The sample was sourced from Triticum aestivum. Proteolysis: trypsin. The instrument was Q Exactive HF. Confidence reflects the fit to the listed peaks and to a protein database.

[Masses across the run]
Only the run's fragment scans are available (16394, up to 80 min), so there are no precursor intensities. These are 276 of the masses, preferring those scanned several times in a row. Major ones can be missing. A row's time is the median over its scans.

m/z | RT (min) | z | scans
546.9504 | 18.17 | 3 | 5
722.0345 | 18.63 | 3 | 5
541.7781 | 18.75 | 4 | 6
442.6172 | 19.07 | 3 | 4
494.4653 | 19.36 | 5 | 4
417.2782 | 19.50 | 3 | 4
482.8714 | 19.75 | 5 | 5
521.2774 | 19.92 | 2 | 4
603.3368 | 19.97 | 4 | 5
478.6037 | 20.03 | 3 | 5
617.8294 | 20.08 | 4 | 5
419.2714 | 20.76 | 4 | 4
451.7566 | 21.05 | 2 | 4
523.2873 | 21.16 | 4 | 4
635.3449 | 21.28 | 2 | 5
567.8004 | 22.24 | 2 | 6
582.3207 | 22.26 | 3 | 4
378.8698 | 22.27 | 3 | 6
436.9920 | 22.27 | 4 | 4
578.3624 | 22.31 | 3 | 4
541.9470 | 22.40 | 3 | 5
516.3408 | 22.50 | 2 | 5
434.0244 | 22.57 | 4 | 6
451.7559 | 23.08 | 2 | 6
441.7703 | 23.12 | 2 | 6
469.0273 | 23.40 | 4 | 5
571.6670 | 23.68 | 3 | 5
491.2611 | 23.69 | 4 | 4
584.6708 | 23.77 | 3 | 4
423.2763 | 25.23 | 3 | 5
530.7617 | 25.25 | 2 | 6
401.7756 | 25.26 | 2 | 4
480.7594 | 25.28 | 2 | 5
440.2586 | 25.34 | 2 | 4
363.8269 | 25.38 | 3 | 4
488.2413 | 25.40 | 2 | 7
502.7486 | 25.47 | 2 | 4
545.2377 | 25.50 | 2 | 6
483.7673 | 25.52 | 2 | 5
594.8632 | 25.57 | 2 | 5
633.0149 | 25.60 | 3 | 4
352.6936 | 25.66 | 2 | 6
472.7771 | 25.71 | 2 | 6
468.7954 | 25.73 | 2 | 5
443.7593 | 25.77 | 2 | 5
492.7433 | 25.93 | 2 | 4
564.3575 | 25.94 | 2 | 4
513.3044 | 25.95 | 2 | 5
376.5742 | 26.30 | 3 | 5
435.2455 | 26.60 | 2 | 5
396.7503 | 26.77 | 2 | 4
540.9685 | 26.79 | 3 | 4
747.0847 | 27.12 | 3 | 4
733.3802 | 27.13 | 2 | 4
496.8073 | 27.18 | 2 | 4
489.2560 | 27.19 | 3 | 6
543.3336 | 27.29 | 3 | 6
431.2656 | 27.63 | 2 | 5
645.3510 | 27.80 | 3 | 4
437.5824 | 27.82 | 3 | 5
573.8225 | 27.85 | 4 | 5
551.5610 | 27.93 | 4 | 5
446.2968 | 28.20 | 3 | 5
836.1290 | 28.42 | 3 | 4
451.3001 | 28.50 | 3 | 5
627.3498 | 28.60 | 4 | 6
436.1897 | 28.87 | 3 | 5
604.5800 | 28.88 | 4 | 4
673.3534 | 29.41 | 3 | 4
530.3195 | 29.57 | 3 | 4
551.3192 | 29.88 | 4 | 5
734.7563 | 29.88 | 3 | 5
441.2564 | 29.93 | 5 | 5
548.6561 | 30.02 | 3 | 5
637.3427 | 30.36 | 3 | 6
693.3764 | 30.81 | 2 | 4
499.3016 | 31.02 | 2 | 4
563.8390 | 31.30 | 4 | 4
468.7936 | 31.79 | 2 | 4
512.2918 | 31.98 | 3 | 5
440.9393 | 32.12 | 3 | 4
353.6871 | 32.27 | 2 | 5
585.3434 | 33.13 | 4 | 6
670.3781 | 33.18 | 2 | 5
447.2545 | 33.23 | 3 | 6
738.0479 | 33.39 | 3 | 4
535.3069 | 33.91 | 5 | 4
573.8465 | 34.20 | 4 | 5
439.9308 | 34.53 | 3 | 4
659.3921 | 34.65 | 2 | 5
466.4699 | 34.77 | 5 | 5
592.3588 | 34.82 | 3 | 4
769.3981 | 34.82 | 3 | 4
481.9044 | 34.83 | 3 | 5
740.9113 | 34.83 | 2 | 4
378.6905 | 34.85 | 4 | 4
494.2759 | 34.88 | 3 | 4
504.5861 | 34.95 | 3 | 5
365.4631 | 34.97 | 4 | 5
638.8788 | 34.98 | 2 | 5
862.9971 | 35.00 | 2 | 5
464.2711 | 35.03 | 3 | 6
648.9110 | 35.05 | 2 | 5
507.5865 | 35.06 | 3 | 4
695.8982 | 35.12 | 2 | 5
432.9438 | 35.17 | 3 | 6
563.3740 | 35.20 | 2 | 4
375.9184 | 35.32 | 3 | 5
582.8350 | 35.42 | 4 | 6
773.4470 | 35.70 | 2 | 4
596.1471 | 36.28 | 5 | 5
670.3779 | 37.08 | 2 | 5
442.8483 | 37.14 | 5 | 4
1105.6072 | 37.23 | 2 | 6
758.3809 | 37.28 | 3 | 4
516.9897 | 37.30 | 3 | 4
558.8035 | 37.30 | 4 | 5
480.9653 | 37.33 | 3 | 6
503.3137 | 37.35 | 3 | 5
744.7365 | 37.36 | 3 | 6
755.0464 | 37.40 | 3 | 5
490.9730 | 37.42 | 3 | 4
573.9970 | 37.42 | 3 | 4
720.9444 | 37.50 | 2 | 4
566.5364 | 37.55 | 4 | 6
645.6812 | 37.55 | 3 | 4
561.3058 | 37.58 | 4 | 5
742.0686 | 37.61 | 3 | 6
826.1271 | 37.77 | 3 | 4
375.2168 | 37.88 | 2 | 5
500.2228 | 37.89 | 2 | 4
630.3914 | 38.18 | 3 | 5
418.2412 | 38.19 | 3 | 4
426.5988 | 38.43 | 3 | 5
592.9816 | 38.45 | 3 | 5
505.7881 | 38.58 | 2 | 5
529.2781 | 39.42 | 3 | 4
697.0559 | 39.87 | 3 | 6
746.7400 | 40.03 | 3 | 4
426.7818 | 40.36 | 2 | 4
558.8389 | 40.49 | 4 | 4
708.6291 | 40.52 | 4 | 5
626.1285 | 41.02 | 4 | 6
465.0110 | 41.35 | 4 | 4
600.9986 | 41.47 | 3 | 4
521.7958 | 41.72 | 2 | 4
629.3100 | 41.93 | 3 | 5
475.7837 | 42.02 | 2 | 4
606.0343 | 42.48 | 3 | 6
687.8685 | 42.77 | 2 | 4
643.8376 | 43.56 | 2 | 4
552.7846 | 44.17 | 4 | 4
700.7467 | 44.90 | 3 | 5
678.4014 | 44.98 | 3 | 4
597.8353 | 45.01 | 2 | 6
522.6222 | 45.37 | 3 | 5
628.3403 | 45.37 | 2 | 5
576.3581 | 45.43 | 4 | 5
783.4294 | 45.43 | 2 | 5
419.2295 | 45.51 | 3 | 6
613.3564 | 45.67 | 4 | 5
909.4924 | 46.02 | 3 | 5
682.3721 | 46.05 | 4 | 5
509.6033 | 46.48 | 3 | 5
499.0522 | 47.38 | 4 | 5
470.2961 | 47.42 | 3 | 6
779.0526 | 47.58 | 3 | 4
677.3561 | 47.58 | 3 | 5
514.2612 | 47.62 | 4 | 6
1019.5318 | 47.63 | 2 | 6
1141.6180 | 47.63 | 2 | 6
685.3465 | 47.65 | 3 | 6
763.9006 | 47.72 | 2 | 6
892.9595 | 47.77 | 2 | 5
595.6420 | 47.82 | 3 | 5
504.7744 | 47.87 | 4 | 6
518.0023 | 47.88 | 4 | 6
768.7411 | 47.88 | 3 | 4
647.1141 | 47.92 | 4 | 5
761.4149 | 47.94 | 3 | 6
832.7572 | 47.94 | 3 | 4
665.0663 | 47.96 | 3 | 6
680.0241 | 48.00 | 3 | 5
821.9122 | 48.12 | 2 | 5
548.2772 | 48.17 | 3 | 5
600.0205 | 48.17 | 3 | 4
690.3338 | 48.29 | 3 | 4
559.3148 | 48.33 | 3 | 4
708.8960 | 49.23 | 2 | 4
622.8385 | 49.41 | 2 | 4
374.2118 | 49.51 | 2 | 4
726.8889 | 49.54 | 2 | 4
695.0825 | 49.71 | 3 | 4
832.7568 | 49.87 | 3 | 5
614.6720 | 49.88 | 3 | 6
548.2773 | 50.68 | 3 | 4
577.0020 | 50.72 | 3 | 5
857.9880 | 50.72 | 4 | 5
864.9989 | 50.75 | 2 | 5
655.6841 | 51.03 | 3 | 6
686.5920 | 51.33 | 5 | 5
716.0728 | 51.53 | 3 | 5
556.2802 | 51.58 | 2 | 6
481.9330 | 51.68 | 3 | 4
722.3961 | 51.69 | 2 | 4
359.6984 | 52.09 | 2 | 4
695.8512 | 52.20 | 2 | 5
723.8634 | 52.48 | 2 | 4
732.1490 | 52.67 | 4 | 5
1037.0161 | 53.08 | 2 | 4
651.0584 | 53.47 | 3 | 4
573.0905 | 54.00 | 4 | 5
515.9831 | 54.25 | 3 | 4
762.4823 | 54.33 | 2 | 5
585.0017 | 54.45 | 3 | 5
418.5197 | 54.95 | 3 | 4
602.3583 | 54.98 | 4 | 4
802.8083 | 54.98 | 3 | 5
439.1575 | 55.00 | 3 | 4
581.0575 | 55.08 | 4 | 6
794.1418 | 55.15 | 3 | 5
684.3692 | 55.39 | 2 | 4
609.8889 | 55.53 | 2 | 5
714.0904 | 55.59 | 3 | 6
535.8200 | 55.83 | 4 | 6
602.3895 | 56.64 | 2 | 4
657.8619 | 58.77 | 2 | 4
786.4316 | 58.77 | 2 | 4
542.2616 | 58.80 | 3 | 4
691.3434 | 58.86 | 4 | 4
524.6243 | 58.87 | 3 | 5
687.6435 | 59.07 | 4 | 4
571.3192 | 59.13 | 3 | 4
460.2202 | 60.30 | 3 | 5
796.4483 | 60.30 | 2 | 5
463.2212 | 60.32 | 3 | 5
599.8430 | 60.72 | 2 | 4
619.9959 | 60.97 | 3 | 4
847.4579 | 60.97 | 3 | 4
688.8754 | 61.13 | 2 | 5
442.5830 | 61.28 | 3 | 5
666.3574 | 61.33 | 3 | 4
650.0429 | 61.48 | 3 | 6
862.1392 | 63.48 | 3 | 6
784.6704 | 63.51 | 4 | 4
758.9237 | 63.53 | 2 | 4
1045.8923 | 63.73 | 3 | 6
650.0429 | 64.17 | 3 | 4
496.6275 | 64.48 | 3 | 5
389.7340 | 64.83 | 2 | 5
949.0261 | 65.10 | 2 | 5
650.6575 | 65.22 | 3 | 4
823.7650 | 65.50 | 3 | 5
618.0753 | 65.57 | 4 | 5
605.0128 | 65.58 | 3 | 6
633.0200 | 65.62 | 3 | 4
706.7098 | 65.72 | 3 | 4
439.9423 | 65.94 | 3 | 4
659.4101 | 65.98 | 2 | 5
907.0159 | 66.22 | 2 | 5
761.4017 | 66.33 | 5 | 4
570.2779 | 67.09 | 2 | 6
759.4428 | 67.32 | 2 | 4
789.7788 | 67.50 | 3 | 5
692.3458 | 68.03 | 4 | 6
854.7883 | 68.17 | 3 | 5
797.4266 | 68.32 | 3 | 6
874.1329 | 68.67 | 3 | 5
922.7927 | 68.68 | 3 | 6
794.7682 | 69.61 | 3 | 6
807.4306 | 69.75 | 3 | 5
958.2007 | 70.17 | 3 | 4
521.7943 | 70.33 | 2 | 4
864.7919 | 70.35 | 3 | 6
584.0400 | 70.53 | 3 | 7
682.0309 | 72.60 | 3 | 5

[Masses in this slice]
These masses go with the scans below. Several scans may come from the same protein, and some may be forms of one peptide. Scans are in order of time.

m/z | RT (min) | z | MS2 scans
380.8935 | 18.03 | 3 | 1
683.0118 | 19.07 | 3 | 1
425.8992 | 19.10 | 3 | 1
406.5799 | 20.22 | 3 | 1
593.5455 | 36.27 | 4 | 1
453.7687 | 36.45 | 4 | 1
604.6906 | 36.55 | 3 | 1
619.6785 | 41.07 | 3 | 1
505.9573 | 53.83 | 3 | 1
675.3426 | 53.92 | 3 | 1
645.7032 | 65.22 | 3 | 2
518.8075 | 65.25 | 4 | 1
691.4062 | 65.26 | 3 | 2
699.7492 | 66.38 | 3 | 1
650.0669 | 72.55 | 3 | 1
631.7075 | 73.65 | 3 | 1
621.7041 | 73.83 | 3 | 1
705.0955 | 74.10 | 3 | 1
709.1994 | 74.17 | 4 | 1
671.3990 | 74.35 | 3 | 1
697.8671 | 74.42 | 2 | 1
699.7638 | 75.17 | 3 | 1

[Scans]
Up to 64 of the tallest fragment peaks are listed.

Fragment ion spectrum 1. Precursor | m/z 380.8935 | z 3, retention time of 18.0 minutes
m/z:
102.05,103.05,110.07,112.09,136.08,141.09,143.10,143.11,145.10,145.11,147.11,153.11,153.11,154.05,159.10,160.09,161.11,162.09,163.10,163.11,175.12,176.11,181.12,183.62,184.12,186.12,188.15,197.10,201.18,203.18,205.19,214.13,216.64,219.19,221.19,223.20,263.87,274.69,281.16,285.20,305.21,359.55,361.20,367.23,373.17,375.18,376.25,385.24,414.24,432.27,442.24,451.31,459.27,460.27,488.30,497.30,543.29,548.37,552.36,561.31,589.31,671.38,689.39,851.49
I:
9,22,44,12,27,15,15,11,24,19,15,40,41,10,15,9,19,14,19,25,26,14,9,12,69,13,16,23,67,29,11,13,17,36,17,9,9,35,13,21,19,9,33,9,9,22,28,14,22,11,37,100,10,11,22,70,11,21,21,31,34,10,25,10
Fragment ions: 451.31 = y1, 552.36 = y2, 497.30 = y6++, 361.20 = b3, 460.27 = b4, 589.31 = b5, 488.30 = y6-H2O++, 432.27 = a4, 561.31 = a5, 442.24 = int GRVE, 102.05 = imm. E, 112.09 = imm. R-NH3, 305.21 = intact tag
Candidate: FGRVETK(itraq8) (almost certain)
Source protein: Rubredoxin-like domain-containing protein (LOC123086648, A0A3B6HUD8)

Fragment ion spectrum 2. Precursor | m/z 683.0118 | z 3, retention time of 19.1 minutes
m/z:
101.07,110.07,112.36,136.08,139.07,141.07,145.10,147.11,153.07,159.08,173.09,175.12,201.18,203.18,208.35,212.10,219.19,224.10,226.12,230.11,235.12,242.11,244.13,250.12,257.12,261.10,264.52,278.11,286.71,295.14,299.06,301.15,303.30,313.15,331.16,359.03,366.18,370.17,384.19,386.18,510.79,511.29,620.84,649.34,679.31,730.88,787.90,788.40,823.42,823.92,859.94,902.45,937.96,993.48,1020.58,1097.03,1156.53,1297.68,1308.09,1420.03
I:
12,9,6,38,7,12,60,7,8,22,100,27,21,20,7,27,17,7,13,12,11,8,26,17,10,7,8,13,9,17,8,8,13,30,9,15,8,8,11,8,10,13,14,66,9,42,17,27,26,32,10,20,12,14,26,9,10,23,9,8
Fragment ions: -
Candidate: no peptide assigned

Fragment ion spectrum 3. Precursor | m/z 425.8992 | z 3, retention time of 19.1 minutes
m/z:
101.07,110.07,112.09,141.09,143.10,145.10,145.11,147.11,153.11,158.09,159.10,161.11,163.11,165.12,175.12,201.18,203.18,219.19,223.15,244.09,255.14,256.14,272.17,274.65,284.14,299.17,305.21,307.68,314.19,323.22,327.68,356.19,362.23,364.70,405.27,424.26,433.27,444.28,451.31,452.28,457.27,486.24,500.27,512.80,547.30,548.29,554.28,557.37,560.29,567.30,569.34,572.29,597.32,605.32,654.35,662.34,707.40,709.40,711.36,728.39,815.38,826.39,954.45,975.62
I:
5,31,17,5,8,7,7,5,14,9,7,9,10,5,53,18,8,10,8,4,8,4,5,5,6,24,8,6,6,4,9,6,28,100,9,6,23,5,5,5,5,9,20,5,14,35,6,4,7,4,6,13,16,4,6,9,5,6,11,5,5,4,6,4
Fragment ions: 175.12 = y1, 307.68 = y4++, 728.39 = y6, 364.70 = y6++, 362.23 = b1, 433.27 = b2, 548.29 = b3, 605.32 = b4, 662.34 = b5, 158.09 = y1-NH3, 314.19 = y2-NH3, 500.27 = y3-NH3, 597.32 = y4-NH3, 299.17 = y4-NH3++, 654.35 = y5-NH3, 327.68 = y5-NH3++, 711.36 = y6-NH3, 356.19 = y6-NH3++, 826.39 = y7-NH3, 405.27 = a2, 244.09 = int ADG, 256.14 = int PW-CO, 284.14 = int PW, 112.09 = imm. R-NH3, 305.21 = intact tag
Candidate: (itraq8)-GADGGPWRR (almost certain)
Source protein: Glutamate--cysteine ligase (LOC123110039, A0A3B5YSU3)

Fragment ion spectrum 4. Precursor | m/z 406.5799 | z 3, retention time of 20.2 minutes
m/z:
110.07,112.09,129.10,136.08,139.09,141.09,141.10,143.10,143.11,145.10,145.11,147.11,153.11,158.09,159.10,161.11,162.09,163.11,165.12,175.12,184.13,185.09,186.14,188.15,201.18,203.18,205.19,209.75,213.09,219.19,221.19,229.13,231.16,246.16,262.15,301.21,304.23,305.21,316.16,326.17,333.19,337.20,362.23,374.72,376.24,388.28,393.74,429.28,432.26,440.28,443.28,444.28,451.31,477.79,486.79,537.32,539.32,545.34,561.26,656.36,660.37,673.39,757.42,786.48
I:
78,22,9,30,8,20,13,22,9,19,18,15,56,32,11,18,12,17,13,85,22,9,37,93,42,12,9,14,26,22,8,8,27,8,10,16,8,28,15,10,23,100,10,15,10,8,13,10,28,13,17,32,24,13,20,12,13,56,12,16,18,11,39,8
Fragment ions: 175.12 = y1, 246.16 = y2, 333.19 = y3, 432.26 = y4, 545.34 = y5, 660.37 = y6, 757.42 = y7, 231.16 = b1++, 673.39 = b3, 337.20 = b3++, 786.48 = b4, 393.74 = b4++, 443.28 = b5++, 486.79 = b6++, 158.09 = y1-NH3, 229.13 = y2-NH3, 316.16 = y3-NH3, 656.36 = b3-NH3, 477.79 = b6-H2O++, 326.17 = int PDL, 112.09 = imm. R-NH3, 305.21 = intact tag
Candidate: (itraq8)-RPDLVSAR (almost certain)
Source protein: chitinase (Cht4, A0A9R1EGF8)

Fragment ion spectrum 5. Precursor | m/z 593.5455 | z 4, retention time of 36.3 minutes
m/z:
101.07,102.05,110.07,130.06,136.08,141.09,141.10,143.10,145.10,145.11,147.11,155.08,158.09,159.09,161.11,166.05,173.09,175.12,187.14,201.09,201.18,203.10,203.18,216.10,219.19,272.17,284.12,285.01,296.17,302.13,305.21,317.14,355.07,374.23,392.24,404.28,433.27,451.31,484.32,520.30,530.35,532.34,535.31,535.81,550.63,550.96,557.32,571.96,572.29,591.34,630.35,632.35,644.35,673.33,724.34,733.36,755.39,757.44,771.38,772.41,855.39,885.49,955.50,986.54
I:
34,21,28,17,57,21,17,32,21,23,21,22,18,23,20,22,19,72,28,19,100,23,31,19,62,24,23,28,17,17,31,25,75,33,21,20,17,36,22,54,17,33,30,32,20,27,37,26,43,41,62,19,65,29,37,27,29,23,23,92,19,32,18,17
Fragment ions: 175.12 = y1, 673.33 = y5, 630.35 = y8++, 733.36 = y10++, 855.39 = y12++, 392.24 = b1, 520.30 = b2, 591.34 = b3, 158.09 = y1-NH3, 101.07 = imm. Q, 102.05 = imm. E, 136.08 = imm. Y, 305.21 = intact tag
Candidate: (itraq8)-SQAADEGC(mmts)PGK(itraq8)SFYTR (almost certain)
Source protein: chitinase (Cht4, A0A9R1EGF8)

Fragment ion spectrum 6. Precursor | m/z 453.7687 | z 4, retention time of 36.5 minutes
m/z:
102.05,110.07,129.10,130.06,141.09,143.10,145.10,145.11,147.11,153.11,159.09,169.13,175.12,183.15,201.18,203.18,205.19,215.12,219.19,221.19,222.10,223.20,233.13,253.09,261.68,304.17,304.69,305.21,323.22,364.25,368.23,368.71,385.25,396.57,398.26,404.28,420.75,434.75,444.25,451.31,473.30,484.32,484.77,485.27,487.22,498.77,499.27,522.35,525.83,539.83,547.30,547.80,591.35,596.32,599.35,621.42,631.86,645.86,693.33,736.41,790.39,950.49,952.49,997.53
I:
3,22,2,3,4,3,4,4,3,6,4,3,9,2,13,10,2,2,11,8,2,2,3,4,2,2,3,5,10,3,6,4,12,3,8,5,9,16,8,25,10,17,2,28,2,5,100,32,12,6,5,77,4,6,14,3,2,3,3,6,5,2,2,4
Fragment ions: 451.31 = y1, 522.35 = y2, 261.68 = y2++, 621.42 = y3, 304.69 = b2++, 434.75 = b4++, 997.53 = b5, 499.27 = b5++, 547.80 = b6++, 596.32 = b7++, 645.86 = b8++, 591.35 = b2-NH3, 487.22 = int PYEP, 102.05 = imm. E, 305.21 = intact tag
Candidate: (itraq8)-FRPYEPPVAK(itraq8) (almost certain)
Source protein: Rubredoxin-like domain-containing protein (LOC123086648, A0A3B6HUD8)

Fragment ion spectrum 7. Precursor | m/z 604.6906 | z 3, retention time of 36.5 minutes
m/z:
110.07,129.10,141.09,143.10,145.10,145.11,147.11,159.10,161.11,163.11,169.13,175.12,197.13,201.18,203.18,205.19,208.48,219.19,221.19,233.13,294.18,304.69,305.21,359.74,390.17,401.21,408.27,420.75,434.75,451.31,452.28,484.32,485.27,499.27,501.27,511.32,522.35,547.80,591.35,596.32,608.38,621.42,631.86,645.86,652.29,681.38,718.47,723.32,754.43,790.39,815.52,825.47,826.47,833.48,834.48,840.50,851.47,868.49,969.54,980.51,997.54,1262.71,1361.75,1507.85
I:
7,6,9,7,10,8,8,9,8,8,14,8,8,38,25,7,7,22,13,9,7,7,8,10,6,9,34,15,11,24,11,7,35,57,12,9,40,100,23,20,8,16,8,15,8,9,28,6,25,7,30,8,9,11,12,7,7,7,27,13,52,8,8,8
The same neutral mass as scan 6, at another charge and at about the same time. Shared peaks include that scan's b5, b5++, b6++, b7++, b8++, y1, y2 and y3.
Fragment ions: 451.31 = y1, 522.35 = y2, 621.42 = y3, 718.47 = y4, 359.74 = y4++, 815.52 = y5, 408.27 = y5++, 452.28 = b1, 608.38 = b2, 304.69 = b2++, 868.49 = b4, 434.75 = b4++, 997.54 = b5, 499.27 = b5++, 547.80 = b6++, 596.32 = b7++, 645.86 = b8++, 1361.75 = b9, 681.38 = b9++, 591.35 = b2-NH3, 851.47 = b4-NH3, 980.51 = b5-NH3, 840.50 = a4, 969.54 = a5, 169.13 = int PV-CO, 197.13 = int PV, 294.18 = int PPV, 390.17 = int PYE, 305.21 = intact tag
Candidate: (itraq8)-FRPYEPPVAK(itraq8) (almost certain)
Source protein: Rubredoxin-like domain-containing protein (LOC123086648, A0A3B6HUD8)

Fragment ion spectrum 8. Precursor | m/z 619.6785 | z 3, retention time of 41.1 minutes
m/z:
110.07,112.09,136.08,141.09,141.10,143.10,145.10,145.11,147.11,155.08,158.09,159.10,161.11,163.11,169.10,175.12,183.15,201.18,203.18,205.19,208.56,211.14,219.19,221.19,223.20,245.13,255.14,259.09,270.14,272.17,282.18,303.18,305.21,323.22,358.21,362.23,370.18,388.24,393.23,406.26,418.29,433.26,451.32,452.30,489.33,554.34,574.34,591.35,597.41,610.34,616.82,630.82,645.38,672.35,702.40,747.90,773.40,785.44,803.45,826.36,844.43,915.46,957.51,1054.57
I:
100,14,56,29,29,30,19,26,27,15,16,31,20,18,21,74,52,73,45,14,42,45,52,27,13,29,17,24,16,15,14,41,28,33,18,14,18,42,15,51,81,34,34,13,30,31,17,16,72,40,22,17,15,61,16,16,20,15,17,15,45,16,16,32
Fragment ions: 175.12 = y1, 272.17 = y2, 672.35 = y6, 773.40 = y7, 844.43 = y8, 957.51 = y9, 1054.57 = y10, 406.26 = b1, 574.34 = b3, 645.38 = b4, 702.40 = b5, 803.45 = b6, 158.09 = y1-NH3, 255.14 = y2-NH3, 785.44 = b6-H2O, 270.14 = int ATP, 282.18 = int PLA, 112.09 = imm. R-NH3
Candidate: (itraq8)-TPAAGTPLATPTAMPR (almost certain)
Source protein: Kinesin motor domain-containing protein (LOC123169792, A0A3B6TG79)

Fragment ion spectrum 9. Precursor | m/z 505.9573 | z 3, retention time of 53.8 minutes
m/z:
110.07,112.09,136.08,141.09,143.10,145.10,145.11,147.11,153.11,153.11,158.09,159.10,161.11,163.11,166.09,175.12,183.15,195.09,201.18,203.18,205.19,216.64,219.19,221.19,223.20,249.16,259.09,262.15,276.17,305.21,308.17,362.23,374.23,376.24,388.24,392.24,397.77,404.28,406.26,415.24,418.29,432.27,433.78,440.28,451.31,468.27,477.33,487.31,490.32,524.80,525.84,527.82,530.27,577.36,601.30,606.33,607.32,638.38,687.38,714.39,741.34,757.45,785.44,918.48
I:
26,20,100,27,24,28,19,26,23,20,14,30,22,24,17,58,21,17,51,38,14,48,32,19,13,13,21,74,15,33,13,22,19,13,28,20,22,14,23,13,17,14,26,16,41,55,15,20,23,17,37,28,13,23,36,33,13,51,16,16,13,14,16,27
Fragment ions: 175.12 = y1, 276.17 = y2, 432.27 = y3, 216.64 = y3++, 524.80 = y9++, 468.27 = b1, 638.38 = b3, 785.44 = b4, 158.09 = y1-NH3, 415.24 = y3-NH3, 530.27 = y4-NH3, 601.30 = y5-NH3, 714.39 = y6-NH3, 918.48 = y8-NH3, 440.28 = a1, 757.45 = a4, 112.09 = imm. R-NH3, 136.08 = imm. Y
Candidate: (itraq8)-YLGFLADRTR (almost certain)
Source protein: Kinesin motor domain-containing protein (LOC123169792, A0A3B6TG79)

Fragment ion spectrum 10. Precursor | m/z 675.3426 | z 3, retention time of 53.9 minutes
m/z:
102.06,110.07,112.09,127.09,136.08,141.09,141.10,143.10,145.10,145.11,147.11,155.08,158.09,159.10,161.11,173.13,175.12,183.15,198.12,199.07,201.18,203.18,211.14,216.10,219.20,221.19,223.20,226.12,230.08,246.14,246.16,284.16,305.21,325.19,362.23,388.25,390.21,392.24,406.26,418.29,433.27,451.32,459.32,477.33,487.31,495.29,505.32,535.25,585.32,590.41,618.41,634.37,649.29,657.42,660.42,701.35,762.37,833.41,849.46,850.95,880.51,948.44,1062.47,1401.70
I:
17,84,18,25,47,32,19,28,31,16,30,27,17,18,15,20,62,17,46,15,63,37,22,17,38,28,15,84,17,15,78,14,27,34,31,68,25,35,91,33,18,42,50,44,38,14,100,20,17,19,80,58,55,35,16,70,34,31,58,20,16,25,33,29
Fragment ions: 175.12 = y1, 246.16 = y2, 535.25 = y5, 649.29 = y6, 762.37 = y7, 833.41 = y8, 948.44 = y9, 1062.47 = y10, 392.24 = b1, 505.32 = b2, 634.37 = b3, 849.46 = b5, 158.09 = y1-NH3, 216.10 = y4-NH3++, 487.31 = b2-H2O, 477.33 = a2, 102.06 = imm. E, 112.09 = imm. R-NH3
Candidate: (itraq8)-SIESQLNDALNSSDAR (almost certain)
Source protein: Kinesin motor domain-containing protein (LOC123169792, A0A3B6TG79)

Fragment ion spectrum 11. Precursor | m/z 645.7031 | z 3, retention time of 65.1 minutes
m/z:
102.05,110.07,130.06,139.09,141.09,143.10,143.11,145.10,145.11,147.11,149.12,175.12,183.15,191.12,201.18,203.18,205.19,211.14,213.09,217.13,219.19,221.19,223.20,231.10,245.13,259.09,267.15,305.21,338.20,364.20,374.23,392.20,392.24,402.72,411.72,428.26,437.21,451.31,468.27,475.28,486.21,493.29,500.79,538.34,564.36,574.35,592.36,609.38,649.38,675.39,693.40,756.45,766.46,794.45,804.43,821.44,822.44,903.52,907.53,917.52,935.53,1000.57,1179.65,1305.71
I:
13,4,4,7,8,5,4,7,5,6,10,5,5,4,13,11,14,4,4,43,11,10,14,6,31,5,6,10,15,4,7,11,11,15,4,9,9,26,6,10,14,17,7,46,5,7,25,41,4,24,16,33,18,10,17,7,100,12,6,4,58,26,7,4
Fragment ions: 451.31 = y1, 538.34 = y2, 609.38 = y3, 756.45 = y4, 903.52 = y5, 1000.57 = y6, 500.79 = y6++, 392.24 = b1, 493.29 = b2, 592.36 = b3, 693.40 = b4, 822.44 = b5, 935.53 = b6, 1179.65 = b8, 475.28 = b2-H2O, 574.35 = b3-H2O, 675.39 = b4-H2O, 804.43 = b5-H2O, 917.52 = b6-H2O, 564.36 = a3, 794.45 = a5, 907.53 = a6, 183.15 = int LP-CO, 211.14 = int LP, 213.09 = int TE-H2O, 217.13 = int PF-CO, 231.10 = int TE, 245.13 = int PF, 392.20 = int PFF, 102.05 = imm. E
Candidate: (itraq8)-STVTELPFFASK(itraq8) (almost certain)
Source protein: Malate dehydrogenase (LOC123147663, A0A3B5Z5T0)

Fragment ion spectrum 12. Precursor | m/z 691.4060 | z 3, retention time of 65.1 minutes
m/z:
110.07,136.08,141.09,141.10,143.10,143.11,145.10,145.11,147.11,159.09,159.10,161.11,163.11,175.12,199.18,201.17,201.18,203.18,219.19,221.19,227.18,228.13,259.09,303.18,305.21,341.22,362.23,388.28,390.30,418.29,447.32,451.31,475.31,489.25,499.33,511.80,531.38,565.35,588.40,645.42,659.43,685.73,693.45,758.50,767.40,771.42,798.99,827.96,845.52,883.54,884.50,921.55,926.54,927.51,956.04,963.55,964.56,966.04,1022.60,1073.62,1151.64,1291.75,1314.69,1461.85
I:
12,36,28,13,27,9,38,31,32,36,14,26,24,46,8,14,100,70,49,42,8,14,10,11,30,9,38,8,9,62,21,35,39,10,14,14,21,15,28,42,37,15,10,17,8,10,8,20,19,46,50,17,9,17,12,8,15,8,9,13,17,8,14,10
Fragment ions: 175.12 = y1, 303.18 = y2, 489.25 = y3, 921.55 = y4, 1022.60 = y5, 511.80 = y5++, 1151.64 = y6, 1314.69 = y7, 771.42 = y9++, 827.96 = y10++, 418.29 = b1, 531.38 = b2, 645.42 = b3, 758.50 = b4, 390.30 = a1, 685.73 = parent-NH3+++, 341.22 = int LNL, 136.08 = imm. Y, 159.09 = imm. W, 305.21 = intact tag
Candidate: (itraq8)-LLNLYETK(itraq8)WQR (almost certain)
Source protein: Glutamate--cysteine ligase (LOC123110039, A0A3B5YSU3)
Probable co-eluting peptide: (itraq8)-GILAWLDK(itraq8)NK(itraq8) [z=3] - 451.31 = y1, 475.31 = b2, 565.35 = y2, 588.40 = b3, 659.43 = b4, 845.52 = b5, 1073.62 = b7

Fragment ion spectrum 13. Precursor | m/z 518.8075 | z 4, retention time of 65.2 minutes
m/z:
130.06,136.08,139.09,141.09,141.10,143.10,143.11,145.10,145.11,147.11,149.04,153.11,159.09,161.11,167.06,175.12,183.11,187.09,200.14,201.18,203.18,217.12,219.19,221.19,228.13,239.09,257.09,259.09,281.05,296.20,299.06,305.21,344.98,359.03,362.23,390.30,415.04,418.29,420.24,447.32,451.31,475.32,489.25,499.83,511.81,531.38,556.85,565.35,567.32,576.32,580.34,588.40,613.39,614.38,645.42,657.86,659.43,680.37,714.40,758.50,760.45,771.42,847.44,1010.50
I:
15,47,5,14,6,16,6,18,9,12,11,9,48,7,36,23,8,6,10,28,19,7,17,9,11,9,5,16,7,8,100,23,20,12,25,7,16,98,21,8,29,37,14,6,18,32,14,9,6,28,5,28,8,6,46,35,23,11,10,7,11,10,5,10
Same neutral mass as scan 12, in a different charge state and at about the same time. Shared peaks include scan 12's b1, b2, b3, b4, y1, y3, y5++ and y9++.
Fragment ions: 175.12 = y1, 489.25 = y3, 511.81 = y5++, 576.32 = y6++, 657.86 = y7++, 714.40 = y8++, 771.42 = y9++, 418.29 = b1, 531.38 = b2, 645.42 = b3, 758.50 = b4, 567.32 = y6-H2O++, 390.30 = a1, 136.08 = imm. Y, 159.09 = imm. W, 305.21 = intact tag
Candidate: (itraq8)-LLNLYETK(itraq8)WQR (almost certain)
Source protein: Glutamate--cysteine ligase (LOC123110039, A0A3B5YSU3)

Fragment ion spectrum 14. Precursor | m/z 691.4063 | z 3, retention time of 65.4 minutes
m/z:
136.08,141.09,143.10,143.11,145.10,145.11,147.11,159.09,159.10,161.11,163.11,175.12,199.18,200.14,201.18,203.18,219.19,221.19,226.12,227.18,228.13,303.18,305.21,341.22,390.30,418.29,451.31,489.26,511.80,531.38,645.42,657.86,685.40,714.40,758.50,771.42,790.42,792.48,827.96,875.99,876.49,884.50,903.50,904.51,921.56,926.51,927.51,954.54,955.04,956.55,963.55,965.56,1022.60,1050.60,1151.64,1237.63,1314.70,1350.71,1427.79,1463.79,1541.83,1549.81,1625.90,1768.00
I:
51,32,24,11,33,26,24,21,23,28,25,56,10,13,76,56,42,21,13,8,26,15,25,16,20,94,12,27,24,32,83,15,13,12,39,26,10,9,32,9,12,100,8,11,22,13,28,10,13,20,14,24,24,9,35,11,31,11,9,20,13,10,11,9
Same precursor as scan 12 and at about the same time. The peaks in common include that scan's y1, y2, y3, y5, y5++, y7, y9++ and y10++.
Fragment ions: 175.12 = y1, 303.18 = y2, 489.26 = y3, 1022.60 = y5, 511.80 = y5++, 1314.70 = y7, 657.86 = y7++, 1427.79 = y8, 714.40 = y8++, 1541.83 = y9, 771.42 = y9++, 827.96 = y10++, 418.29 = b1, 531.38 = b2, 645.42 = b3, 758.50 = b4, 921.56 = b5, 1050.60 = b6, 1151.64 = b7, 792.48 = b8++, 390.30 = a1, 685.40 = parent-H2O+++, 200.14 = int LN-CO, 228.13 = int LN, 341.22 = int LNL, 136.08 = imm. Y, 159.09 = imm. W, 305.21 = intact tag
Candidate: (itraq8)-LLNLYETK(itraq8)WQR (almost certain)
Source protein: Glutamate--cysteine ligase (LOC123110039, A0A3B5YSU3)

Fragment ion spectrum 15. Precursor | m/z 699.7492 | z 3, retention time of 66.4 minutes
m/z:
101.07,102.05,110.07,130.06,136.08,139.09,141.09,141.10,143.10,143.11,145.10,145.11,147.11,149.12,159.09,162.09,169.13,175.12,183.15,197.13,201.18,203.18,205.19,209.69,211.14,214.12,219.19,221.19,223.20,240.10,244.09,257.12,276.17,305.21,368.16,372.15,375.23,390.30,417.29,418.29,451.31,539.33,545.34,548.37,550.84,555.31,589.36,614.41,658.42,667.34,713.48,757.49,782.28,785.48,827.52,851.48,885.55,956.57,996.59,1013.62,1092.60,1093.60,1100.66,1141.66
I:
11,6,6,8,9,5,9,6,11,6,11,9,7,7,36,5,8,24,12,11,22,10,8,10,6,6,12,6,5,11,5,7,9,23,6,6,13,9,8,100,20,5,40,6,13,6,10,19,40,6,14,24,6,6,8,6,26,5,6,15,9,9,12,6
Fragment ions: 175.12 = y1, 276.17 = y2, 375.23 = y3, 545.34 = y5, 658.42 = y6, 757.49 = y7, 885.55 = y8, 1013.62 = y9, 1141.66 = y10, 418.29 = b1, 614.41 = b3, 713.48 = b4, 827.52 = b5, 956.57 = b6, 996.59 = y9-NH3, 390.30 = a1, 169.13 = int PV-CO, 197.13 = int PV, 214.12 = int VN, 244.09 = int NE, 257.12 = int QQ, 372.15 = int NEQ, 667.34 = int PVVNEQ, 101.07 = imm. Q, 102.05 = imm. E, 305.21 = intact tag
Candidate: (itraq8)-IPVVNEQQQVIGIVTR (almost certain)
Source protein: CBS domain-containing protein (CFC21_020475, A0A9R1J5U7)

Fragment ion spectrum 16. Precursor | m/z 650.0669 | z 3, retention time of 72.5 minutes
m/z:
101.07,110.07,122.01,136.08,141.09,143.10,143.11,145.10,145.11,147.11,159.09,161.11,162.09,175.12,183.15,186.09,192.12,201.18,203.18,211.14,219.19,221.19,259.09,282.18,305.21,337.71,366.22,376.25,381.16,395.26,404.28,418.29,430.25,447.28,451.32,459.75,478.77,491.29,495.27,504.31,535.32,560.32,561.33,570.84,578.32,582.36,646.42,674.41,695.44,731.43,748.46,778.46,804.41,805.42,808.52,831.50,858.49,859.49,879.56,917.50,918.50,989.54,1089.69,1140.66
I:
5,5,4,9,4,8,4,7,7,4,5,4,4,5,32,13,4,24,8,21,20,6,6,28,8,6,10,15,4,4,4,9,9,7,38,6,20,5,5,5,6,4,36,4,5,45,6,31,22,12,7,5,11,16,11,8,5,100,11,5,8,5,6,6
Fragment ions: 451.32 = y1, 582.36 = y2, 695.44 = y3, 808.52 = y4, 879.56 = y5, 1089.69 = y7, 376.25 = b1, 447.28 = b2, 504.31 = b3, 561.33 = b4, 674.41 = b5, 731.43 = b6, 859.49 = b7, 1140.66 = b10, 778.46 = y13-NH3++, 646.42 = a5, 831.50 = a7, 183.15 = int PL-CO, 186.09 = int GQ, 211.14 = int PL, 282.18 = int PLA, 395.26 = int PLAL, 101.07 = imm. Q, 305.21 = intact tag
Candidate: (itraq8)-AAGGIGQPLALLMK(itraq8) (almost certain)
Source protein: Malate dehydrogenase (LOC123147663, A0A3B5Z5T0)

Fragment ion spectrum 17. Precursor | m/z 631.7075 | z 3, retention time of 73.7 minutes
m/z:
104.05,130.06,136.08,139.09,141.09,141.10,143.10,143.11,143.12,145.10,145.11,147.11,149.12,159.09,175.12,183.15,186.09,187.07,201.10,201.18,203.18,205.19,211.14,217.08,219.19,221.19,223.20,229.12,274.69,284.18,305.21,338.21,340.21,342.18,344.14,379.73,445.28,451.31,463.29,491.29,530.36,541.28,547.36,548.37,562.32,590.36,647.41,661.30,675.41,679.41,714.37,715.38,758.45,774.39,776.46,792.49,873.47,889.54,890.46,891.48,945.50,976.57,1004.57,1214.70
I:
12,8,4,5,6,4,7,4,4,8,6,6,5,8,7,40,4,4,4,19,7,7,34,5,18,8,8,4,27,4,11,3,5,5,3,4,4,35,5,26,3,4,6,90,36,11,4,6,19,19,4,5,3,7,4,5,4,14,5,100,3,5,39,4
Fragment ions: 451.31 = y1, 548.37 = y2, 274.69 = y2++, 679.41 = y3, 340.21 = y3++, 792.49 = y4, 889.54 = y5, 445.28 = y5++, 491.29 = b1, 562.32 = b2, 675.41 = b3, 776.46 = b4, 891.48 = b5, 1004.57 = b6, 1214.70 = b8, 530.36 = y2-H2O, 758.45 = b4-H2O, 873.47 = b5-H2O, 463.29 = a1, 647.41 = a3, 976.57 = a6, 183.15 = int IP-CO, 211.14 = int IP, 217.08 = int TD, 229.12 = int DI, 342.18 = int PIM, 104.05 = imm. M, 159.09 = imm. W, 305.21 = intact tag
Candidate: (itraq8)-WALTDIPIMPK(itraq8) (almost certain)
Source protein: a variant or close relative of Glutamate--cysteine ligase (LOC123110039, A0A3B5YSU3)

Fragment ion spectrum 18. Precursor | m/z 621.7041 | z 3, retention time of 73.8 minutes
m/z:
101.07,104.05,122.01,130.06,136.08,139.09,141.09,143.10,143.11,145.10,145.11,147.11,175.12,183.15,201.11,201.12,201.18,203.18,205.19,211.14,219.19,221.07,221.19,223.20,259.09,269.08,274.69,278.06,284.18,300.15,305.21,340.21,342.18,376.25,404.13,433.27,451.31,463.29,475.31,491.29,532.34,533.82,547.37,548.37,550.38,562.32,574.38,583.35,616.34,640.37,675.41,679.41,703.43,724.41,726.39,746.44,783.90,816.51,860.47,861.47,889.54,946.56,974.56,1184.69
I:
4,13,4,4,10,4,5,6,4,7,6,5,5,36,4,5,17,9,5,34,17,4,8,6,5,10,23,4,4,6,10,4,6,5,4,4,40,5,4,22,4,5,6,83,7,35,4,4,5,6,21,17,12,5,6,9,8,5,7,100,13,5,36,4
Fragment ions: 451.31 = y1, 548.37 = y2, 274.69 = y2++, 679.41 = y3, 340.21 = y3++, 889.54 = y5, 491.29 = b1, 562.32 = b2, 675.41 = b3, 746.44 = b4, 861.47 = b5, 974.56 = b6, 1184.69 = b8, 463.29 = a1, 946.56 = a6, 183.15 = int IP-CO, 211.14 = int IP, 300.15 = int LAD, 342.18 = int PIM, 104.05 = imm. M, 305.21 = intact tag
Candidate: (itraq8)-WALADIPIMPK(itraq8) (almost certain)
Source protein: Glutamate--cysteine ligase (LOC123110039, A0A3B5YSU3)

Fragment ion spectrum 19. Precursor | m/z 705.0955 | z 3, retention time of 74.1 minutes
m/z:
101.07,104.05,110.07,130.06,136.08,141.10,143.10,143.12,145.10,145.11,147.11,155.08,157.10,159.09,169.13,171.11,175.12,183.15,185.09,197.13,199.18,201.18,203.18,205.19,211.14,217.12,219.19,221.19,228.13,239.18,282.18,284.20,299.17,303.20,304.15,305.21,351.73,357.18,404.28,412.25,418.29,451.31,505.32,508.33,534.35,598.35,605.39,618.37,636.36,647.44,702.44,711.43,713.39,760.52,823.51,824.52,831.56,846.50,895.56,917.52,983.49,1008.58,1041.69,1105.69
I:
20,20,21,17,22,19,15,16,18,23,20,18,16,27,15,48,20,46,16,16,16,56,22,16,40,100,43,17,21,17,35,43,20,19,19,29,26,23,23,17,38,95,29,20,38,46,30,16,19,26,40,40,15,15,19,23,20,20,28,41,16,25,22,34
Fragment ions: 451.31 = y1, 598.35 = y2, 711.43 = y3, 824.52 = y4, 895.56 = y5, 1105.69 = y7, 702.44 = y10++, 171.11 = b2, 284.20 = b3, 823.51 = b10, 1008.58 = b12, 534.35 = y2-CH4SO, 647.44 = y3-CH4SO, 760.52 = y4-CH4SO, 831.56 = y5-CH4SO, 1041.69 = y7-CH4SO, 143.12 = a2, 228.13 = int GGI, 282.18 = int PLA, 299.17 = int IGQ, 101.07 = imm. Q, 104.05 = imm. M
Candidate: VAILGAAGGIGQPLALLM(ox)K(itraq8) (almost certain)
Source protein: Malate dehydrogenase (LOC123147663, A0A3B5Z5T0)

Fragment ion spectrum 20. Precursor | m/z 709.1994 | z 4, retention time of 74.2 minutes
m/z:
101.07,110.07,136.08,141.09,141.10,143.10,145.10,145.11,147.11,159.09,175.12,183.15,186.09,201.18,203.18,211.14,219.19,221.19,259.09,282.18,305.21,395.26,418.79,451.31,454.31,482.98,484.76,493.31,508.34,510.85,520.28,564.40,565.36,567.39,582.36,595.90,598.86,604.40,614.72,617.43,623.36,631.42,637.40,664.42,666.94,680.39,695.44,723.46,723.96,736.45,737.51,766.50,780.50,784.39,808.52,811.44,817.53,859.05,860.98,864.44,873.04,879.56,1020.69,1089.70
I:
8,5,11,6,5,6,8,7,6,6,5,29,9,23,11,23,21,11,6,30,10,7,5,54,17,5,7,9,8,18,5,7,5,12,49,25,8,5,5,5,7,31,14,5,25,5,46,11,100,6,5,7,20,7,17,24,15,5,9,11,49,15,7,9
Relative to scan 16, this peptide measures about 885.59 Da heavier. Recurring here: that scan's y1, y2, y3, y4, y5 and y7.
Fragment ions: 451.31 = y1, 582.36 = y2, 695.44 = y3, 808.52 = y4, 879.56 = y5, 1089.70 = y7, 737.51 = b1, 418.79 = b2++, 454.31 = b3++, 1020.69 = b4, 510.85 = b4++, 567.39 = b5++, 595.90 = b6++, 631.42 = b7++, 666.94 = b8++, 723.96 = b10++, 780.50 = b11++, 873.04 = b13++, 183.15 = int PL-CO, 186.09 = int GQ, 211.14 = int PL, 282.18 = int PLA, 395.26 = int PLAL, 101.07 = imm. Q, 305.21 = intact tag
Candidate: (itraq8)-K(itraq8)VAILGAAGGIGQPLALLMK(itraq8) (almost certain)
Source protein: Malate dehydrogenase (LOC123147663, A0A3B5Z5T0)

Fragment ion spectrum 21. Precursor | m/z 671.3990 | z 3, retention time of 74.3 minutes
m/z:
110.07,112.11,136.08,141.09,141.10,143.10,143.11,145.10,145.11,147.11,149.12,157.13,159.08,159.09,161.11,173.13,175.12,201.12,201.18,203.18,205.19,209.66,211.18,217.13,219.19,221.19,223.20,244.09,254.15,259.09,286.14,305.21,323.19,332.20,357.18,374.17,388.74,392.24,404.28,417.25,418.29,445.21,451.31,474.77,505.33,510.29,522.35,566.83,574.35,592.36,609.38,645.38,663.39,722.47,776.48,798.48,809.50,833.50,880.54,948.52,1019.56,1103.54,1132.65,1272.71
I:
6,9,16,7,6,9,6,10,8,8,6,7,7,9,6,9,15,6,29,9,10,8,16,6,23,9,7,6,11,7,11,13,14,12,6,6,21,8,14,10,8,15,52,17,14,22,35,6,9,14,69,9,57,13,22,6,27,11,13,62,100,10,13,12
Fragment ions: 451.31 = y1, 522.35 = y2, 609.38 = y3, 722.47 = y4, 809.50 = y5, 880.54 = y6, 392.24 = b1, 505.33 = b2, 592.36 = b3, 663.39 = b4, 776.48 = b5, 833.50 = b6, 948.52 = b7, 1019.56 = b8, 1132.65 = b9, 574.35 = b3-H2O, 645.38 = b4-H2O, 1272.71 = b11-H2O, 159.08 = int SA, 173.13 = int LS-CO, 201.12 = int LS, 244.09 = int GDA, 286.14 = int LGD, 357.18 = int ALGD, 305.21 = intact tag
Candidate: (itraq8)-SLSALGDALASLSAK(itraq8) (almost certain)
Source protein: Kinesin motor domain-containing protein (LOC123169792, A0A3B6TG79)

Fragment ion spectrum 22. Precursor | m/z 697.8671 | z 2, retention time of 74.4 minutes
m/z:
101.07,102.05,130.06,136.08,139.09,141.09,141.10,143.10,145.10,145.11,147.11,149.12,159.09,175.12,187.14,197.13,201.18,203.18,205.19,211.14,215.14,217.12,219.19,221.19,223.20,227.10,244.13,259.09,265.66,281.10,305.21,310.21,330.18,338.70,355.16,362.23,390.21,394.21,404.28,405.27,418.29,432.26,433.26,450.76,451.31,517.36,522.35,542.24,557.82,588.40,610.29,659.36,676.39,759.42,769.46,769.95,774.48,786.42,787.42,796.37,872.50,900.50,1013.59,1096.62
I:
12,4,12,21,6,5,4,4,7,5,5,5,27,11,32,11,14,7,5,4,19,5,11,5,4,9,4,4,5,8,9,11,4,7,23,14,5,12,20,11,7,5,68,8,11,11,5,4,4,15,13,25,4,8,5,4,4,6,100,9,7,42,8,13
Fragment ions: -
Candidate: unassigned

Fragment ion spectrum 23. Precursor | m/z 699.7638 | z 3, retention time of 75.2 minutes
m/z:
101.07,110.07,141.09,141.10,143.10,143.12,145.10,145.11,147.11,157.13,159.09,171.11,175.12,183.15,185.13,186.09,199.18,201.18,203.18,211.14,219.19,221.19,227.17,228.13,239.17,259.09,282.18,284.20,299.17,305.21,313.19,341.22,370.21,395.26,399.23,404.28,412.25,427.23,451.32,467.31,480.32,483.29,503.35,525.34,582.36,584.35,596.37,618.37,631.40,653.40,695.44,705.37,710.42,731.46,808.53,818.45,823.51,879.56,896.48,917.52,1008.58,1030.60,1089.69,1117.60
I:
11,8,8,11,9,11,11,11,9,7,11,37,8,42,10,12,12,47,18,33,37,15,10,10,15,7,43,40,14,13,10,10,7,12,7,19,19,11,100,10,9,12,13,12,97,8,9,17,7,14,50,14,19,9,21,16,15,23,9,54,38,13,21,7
Against scan 19, this peptide measures about 16.00 Da lighter. Recurring here: that scan's b2, b3, b10, b12 and y1. Shifted by that mass: that scan's y2 to 582.36, y3 to 695.44, y4 to 808.53, y5 to 879.56, y7 to 1089.69.
Fragment ions: 451.32 = y1, 582.36 = y2, 695.44 = y3, 808.53 = y4, 879.56 = y5, 1089.69 = y7, 171.11 = b2, 284.20 = b3, 525.34 = b6, 596.37 = b7, 653.40 = b8, 710.42 = b9, 823.51 = b10, 1008.58 = b12, 143.12 = a2, 157.13 = int AI-CO, 183.15 = int PL-CO, 185.13 = int AI, 186.09 = int GQ, 199.18 = int IL-CO, 211.14 = int PL, 227.17 = int IL, 228.13 = int GGI, 282.18 = int PLA, 299.17 = int IGQ, 313.19 = int LGAA, 395.26 = int PLAL, 101.07 = imm. Q, 305.21 = intact tag
Candidate: VAILGAAGGIGQPLALLMK(itraq8) (almost certain)
Source protein: Malate dehydrogenase (LOC123147663, A0A3B5Z5T0)

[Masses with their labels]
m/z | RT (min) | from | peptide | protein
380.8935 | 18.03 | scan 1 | FGRVETK(itraq8) | Rubredoxin-like domain-containing protein (A0A3B6HUD8)
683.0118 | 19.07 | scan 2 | no label | -
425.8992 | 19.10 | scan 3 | (itraq8)-GADGGPWRR | Glutamate--cysteine ligase (A0A3B5YSU3)
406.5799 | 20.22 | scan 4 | (itraq8)-RPDLVSAR | Cht4
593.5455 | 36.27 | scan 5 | (itraq8)-SQAADEGC(mmts)PGK(itraq8)SFYTR | Cht4
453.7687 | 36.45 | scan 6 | (itraq8)-FRPYEPPVAK(itraq8) | Rubredoxin-like domain-containing protein (A0A3B6HUD8)
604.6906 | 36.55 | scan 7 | (itraq8)-FRPYEPPVAK(itraq8) | Rubredoxin-like domain-containing protein (A0A3B6HUD8)
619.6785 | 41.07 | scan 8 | (itraq8)-TPAAGTPLATPTAMPR | Kinesin motor domain-containing protein (A0A3B6TG79)
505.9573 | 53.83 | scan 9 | (itraq8)-YLGFLADRTR | Kinesin motor domain-containing protein (A0A3B6TG79)
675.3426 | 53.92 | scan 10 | (itraq8)-SIESQLNDALNSSDAR | Kinesin motor domain-containing protein (A0A3B6TG79)
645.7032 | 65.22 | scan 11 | (itraq8)-STVTELPFFASK(itraq8) | Malate dehydrogenase (A0A3B5Z5T0)
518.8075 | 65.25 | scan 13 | (itraq8)-LLNLYETK(itraq8)WQR | Glutamate--cysteine ligase (A0A3B5YSU3)
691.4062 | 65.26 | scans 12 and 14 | (itraq8)-LLNLYETK(itraq8)WQR | Glutamate--cysteine ligase (A0A3B5YSU3)
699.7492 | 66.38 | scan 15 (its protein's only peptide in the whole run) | (itraq8)-IPVVNEQQQVIGIVTR | CBS domain-containing protein (A0A9R1J5U7) (rests on one peptide)
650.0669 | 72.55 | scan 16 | (itraq8)-AAGGIGQPLALLMK(itraq8) | Malate dehydrogenase (A0A3B5Z5T0)
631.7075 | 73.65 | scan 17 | (itraq8)-WALTDIPIMPK(itraq8) | a variant or close relative of Glutamate--cysteine ligase (A0A3B5YSU3)
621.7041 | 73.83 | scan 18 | (itraq8)-WALADIPIMPK(itraq8) | Glutamate--cysteine ligase (A0A3B5YSU3)
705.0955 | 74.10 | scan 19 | VAILGAAGGIGQPLALLM(ox)K(itraq8) | Malate dehydrogenase (A0A3B5Z5T0)
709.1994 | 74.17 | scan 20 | (itraq8)-K(itraq8)VAILGAAGGIGQPLALLMK(itraq8) | Malate dehydrogenase (A0A3B5Z5T0)
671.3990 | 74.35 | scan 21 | (itraq8)-SLSALGDALASLSAK(itraq8) | Kinesin motor domain-containing protein (A0A3B6TG79)
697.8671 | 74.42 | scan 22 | no label | -
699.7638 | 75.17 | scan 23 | VAILGAAGGIGQPLALLMK(itraq8) | Malate dehydrogenase (A0A3B5Z5T0)

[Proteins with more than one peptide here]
- Scans 1, 6 and 7: 2 peptides of Rubredoxin-like domain-containing protein (LOC123086648, A0A3B6HUD8). These scans cover residues 56-62 and 99-108 of its 155 residues.
- Scans 3, 12, 13, 14, 17 and 18: 4 peptides of Glutamate--cysteine ligase (LOC123110039, A0A3B5YSU3) or of its close relatives.
- Scans 4 and 5: 2 peptides of chitinase (Cht4, A0A9R1EGF8). These scans cover residues 84-99 and 244-251 of its 272 residues.
- Scans 8, 9, 10 and 21: 4 peptides of Kinesin motor domain-containing protein (LOC123169792, A0A3B6TG79). These scans cover residues 19-34, 99-108, 387-401 and 583-598 of its 1289 residues.
- Scans 11, 16, 19, 20 and 23: 4 peptides of Malate dehydrogenase (LOC123147663, A0A3B5Z5T0). These scans cover residues 29-48 and 284-295 of its 341 residues.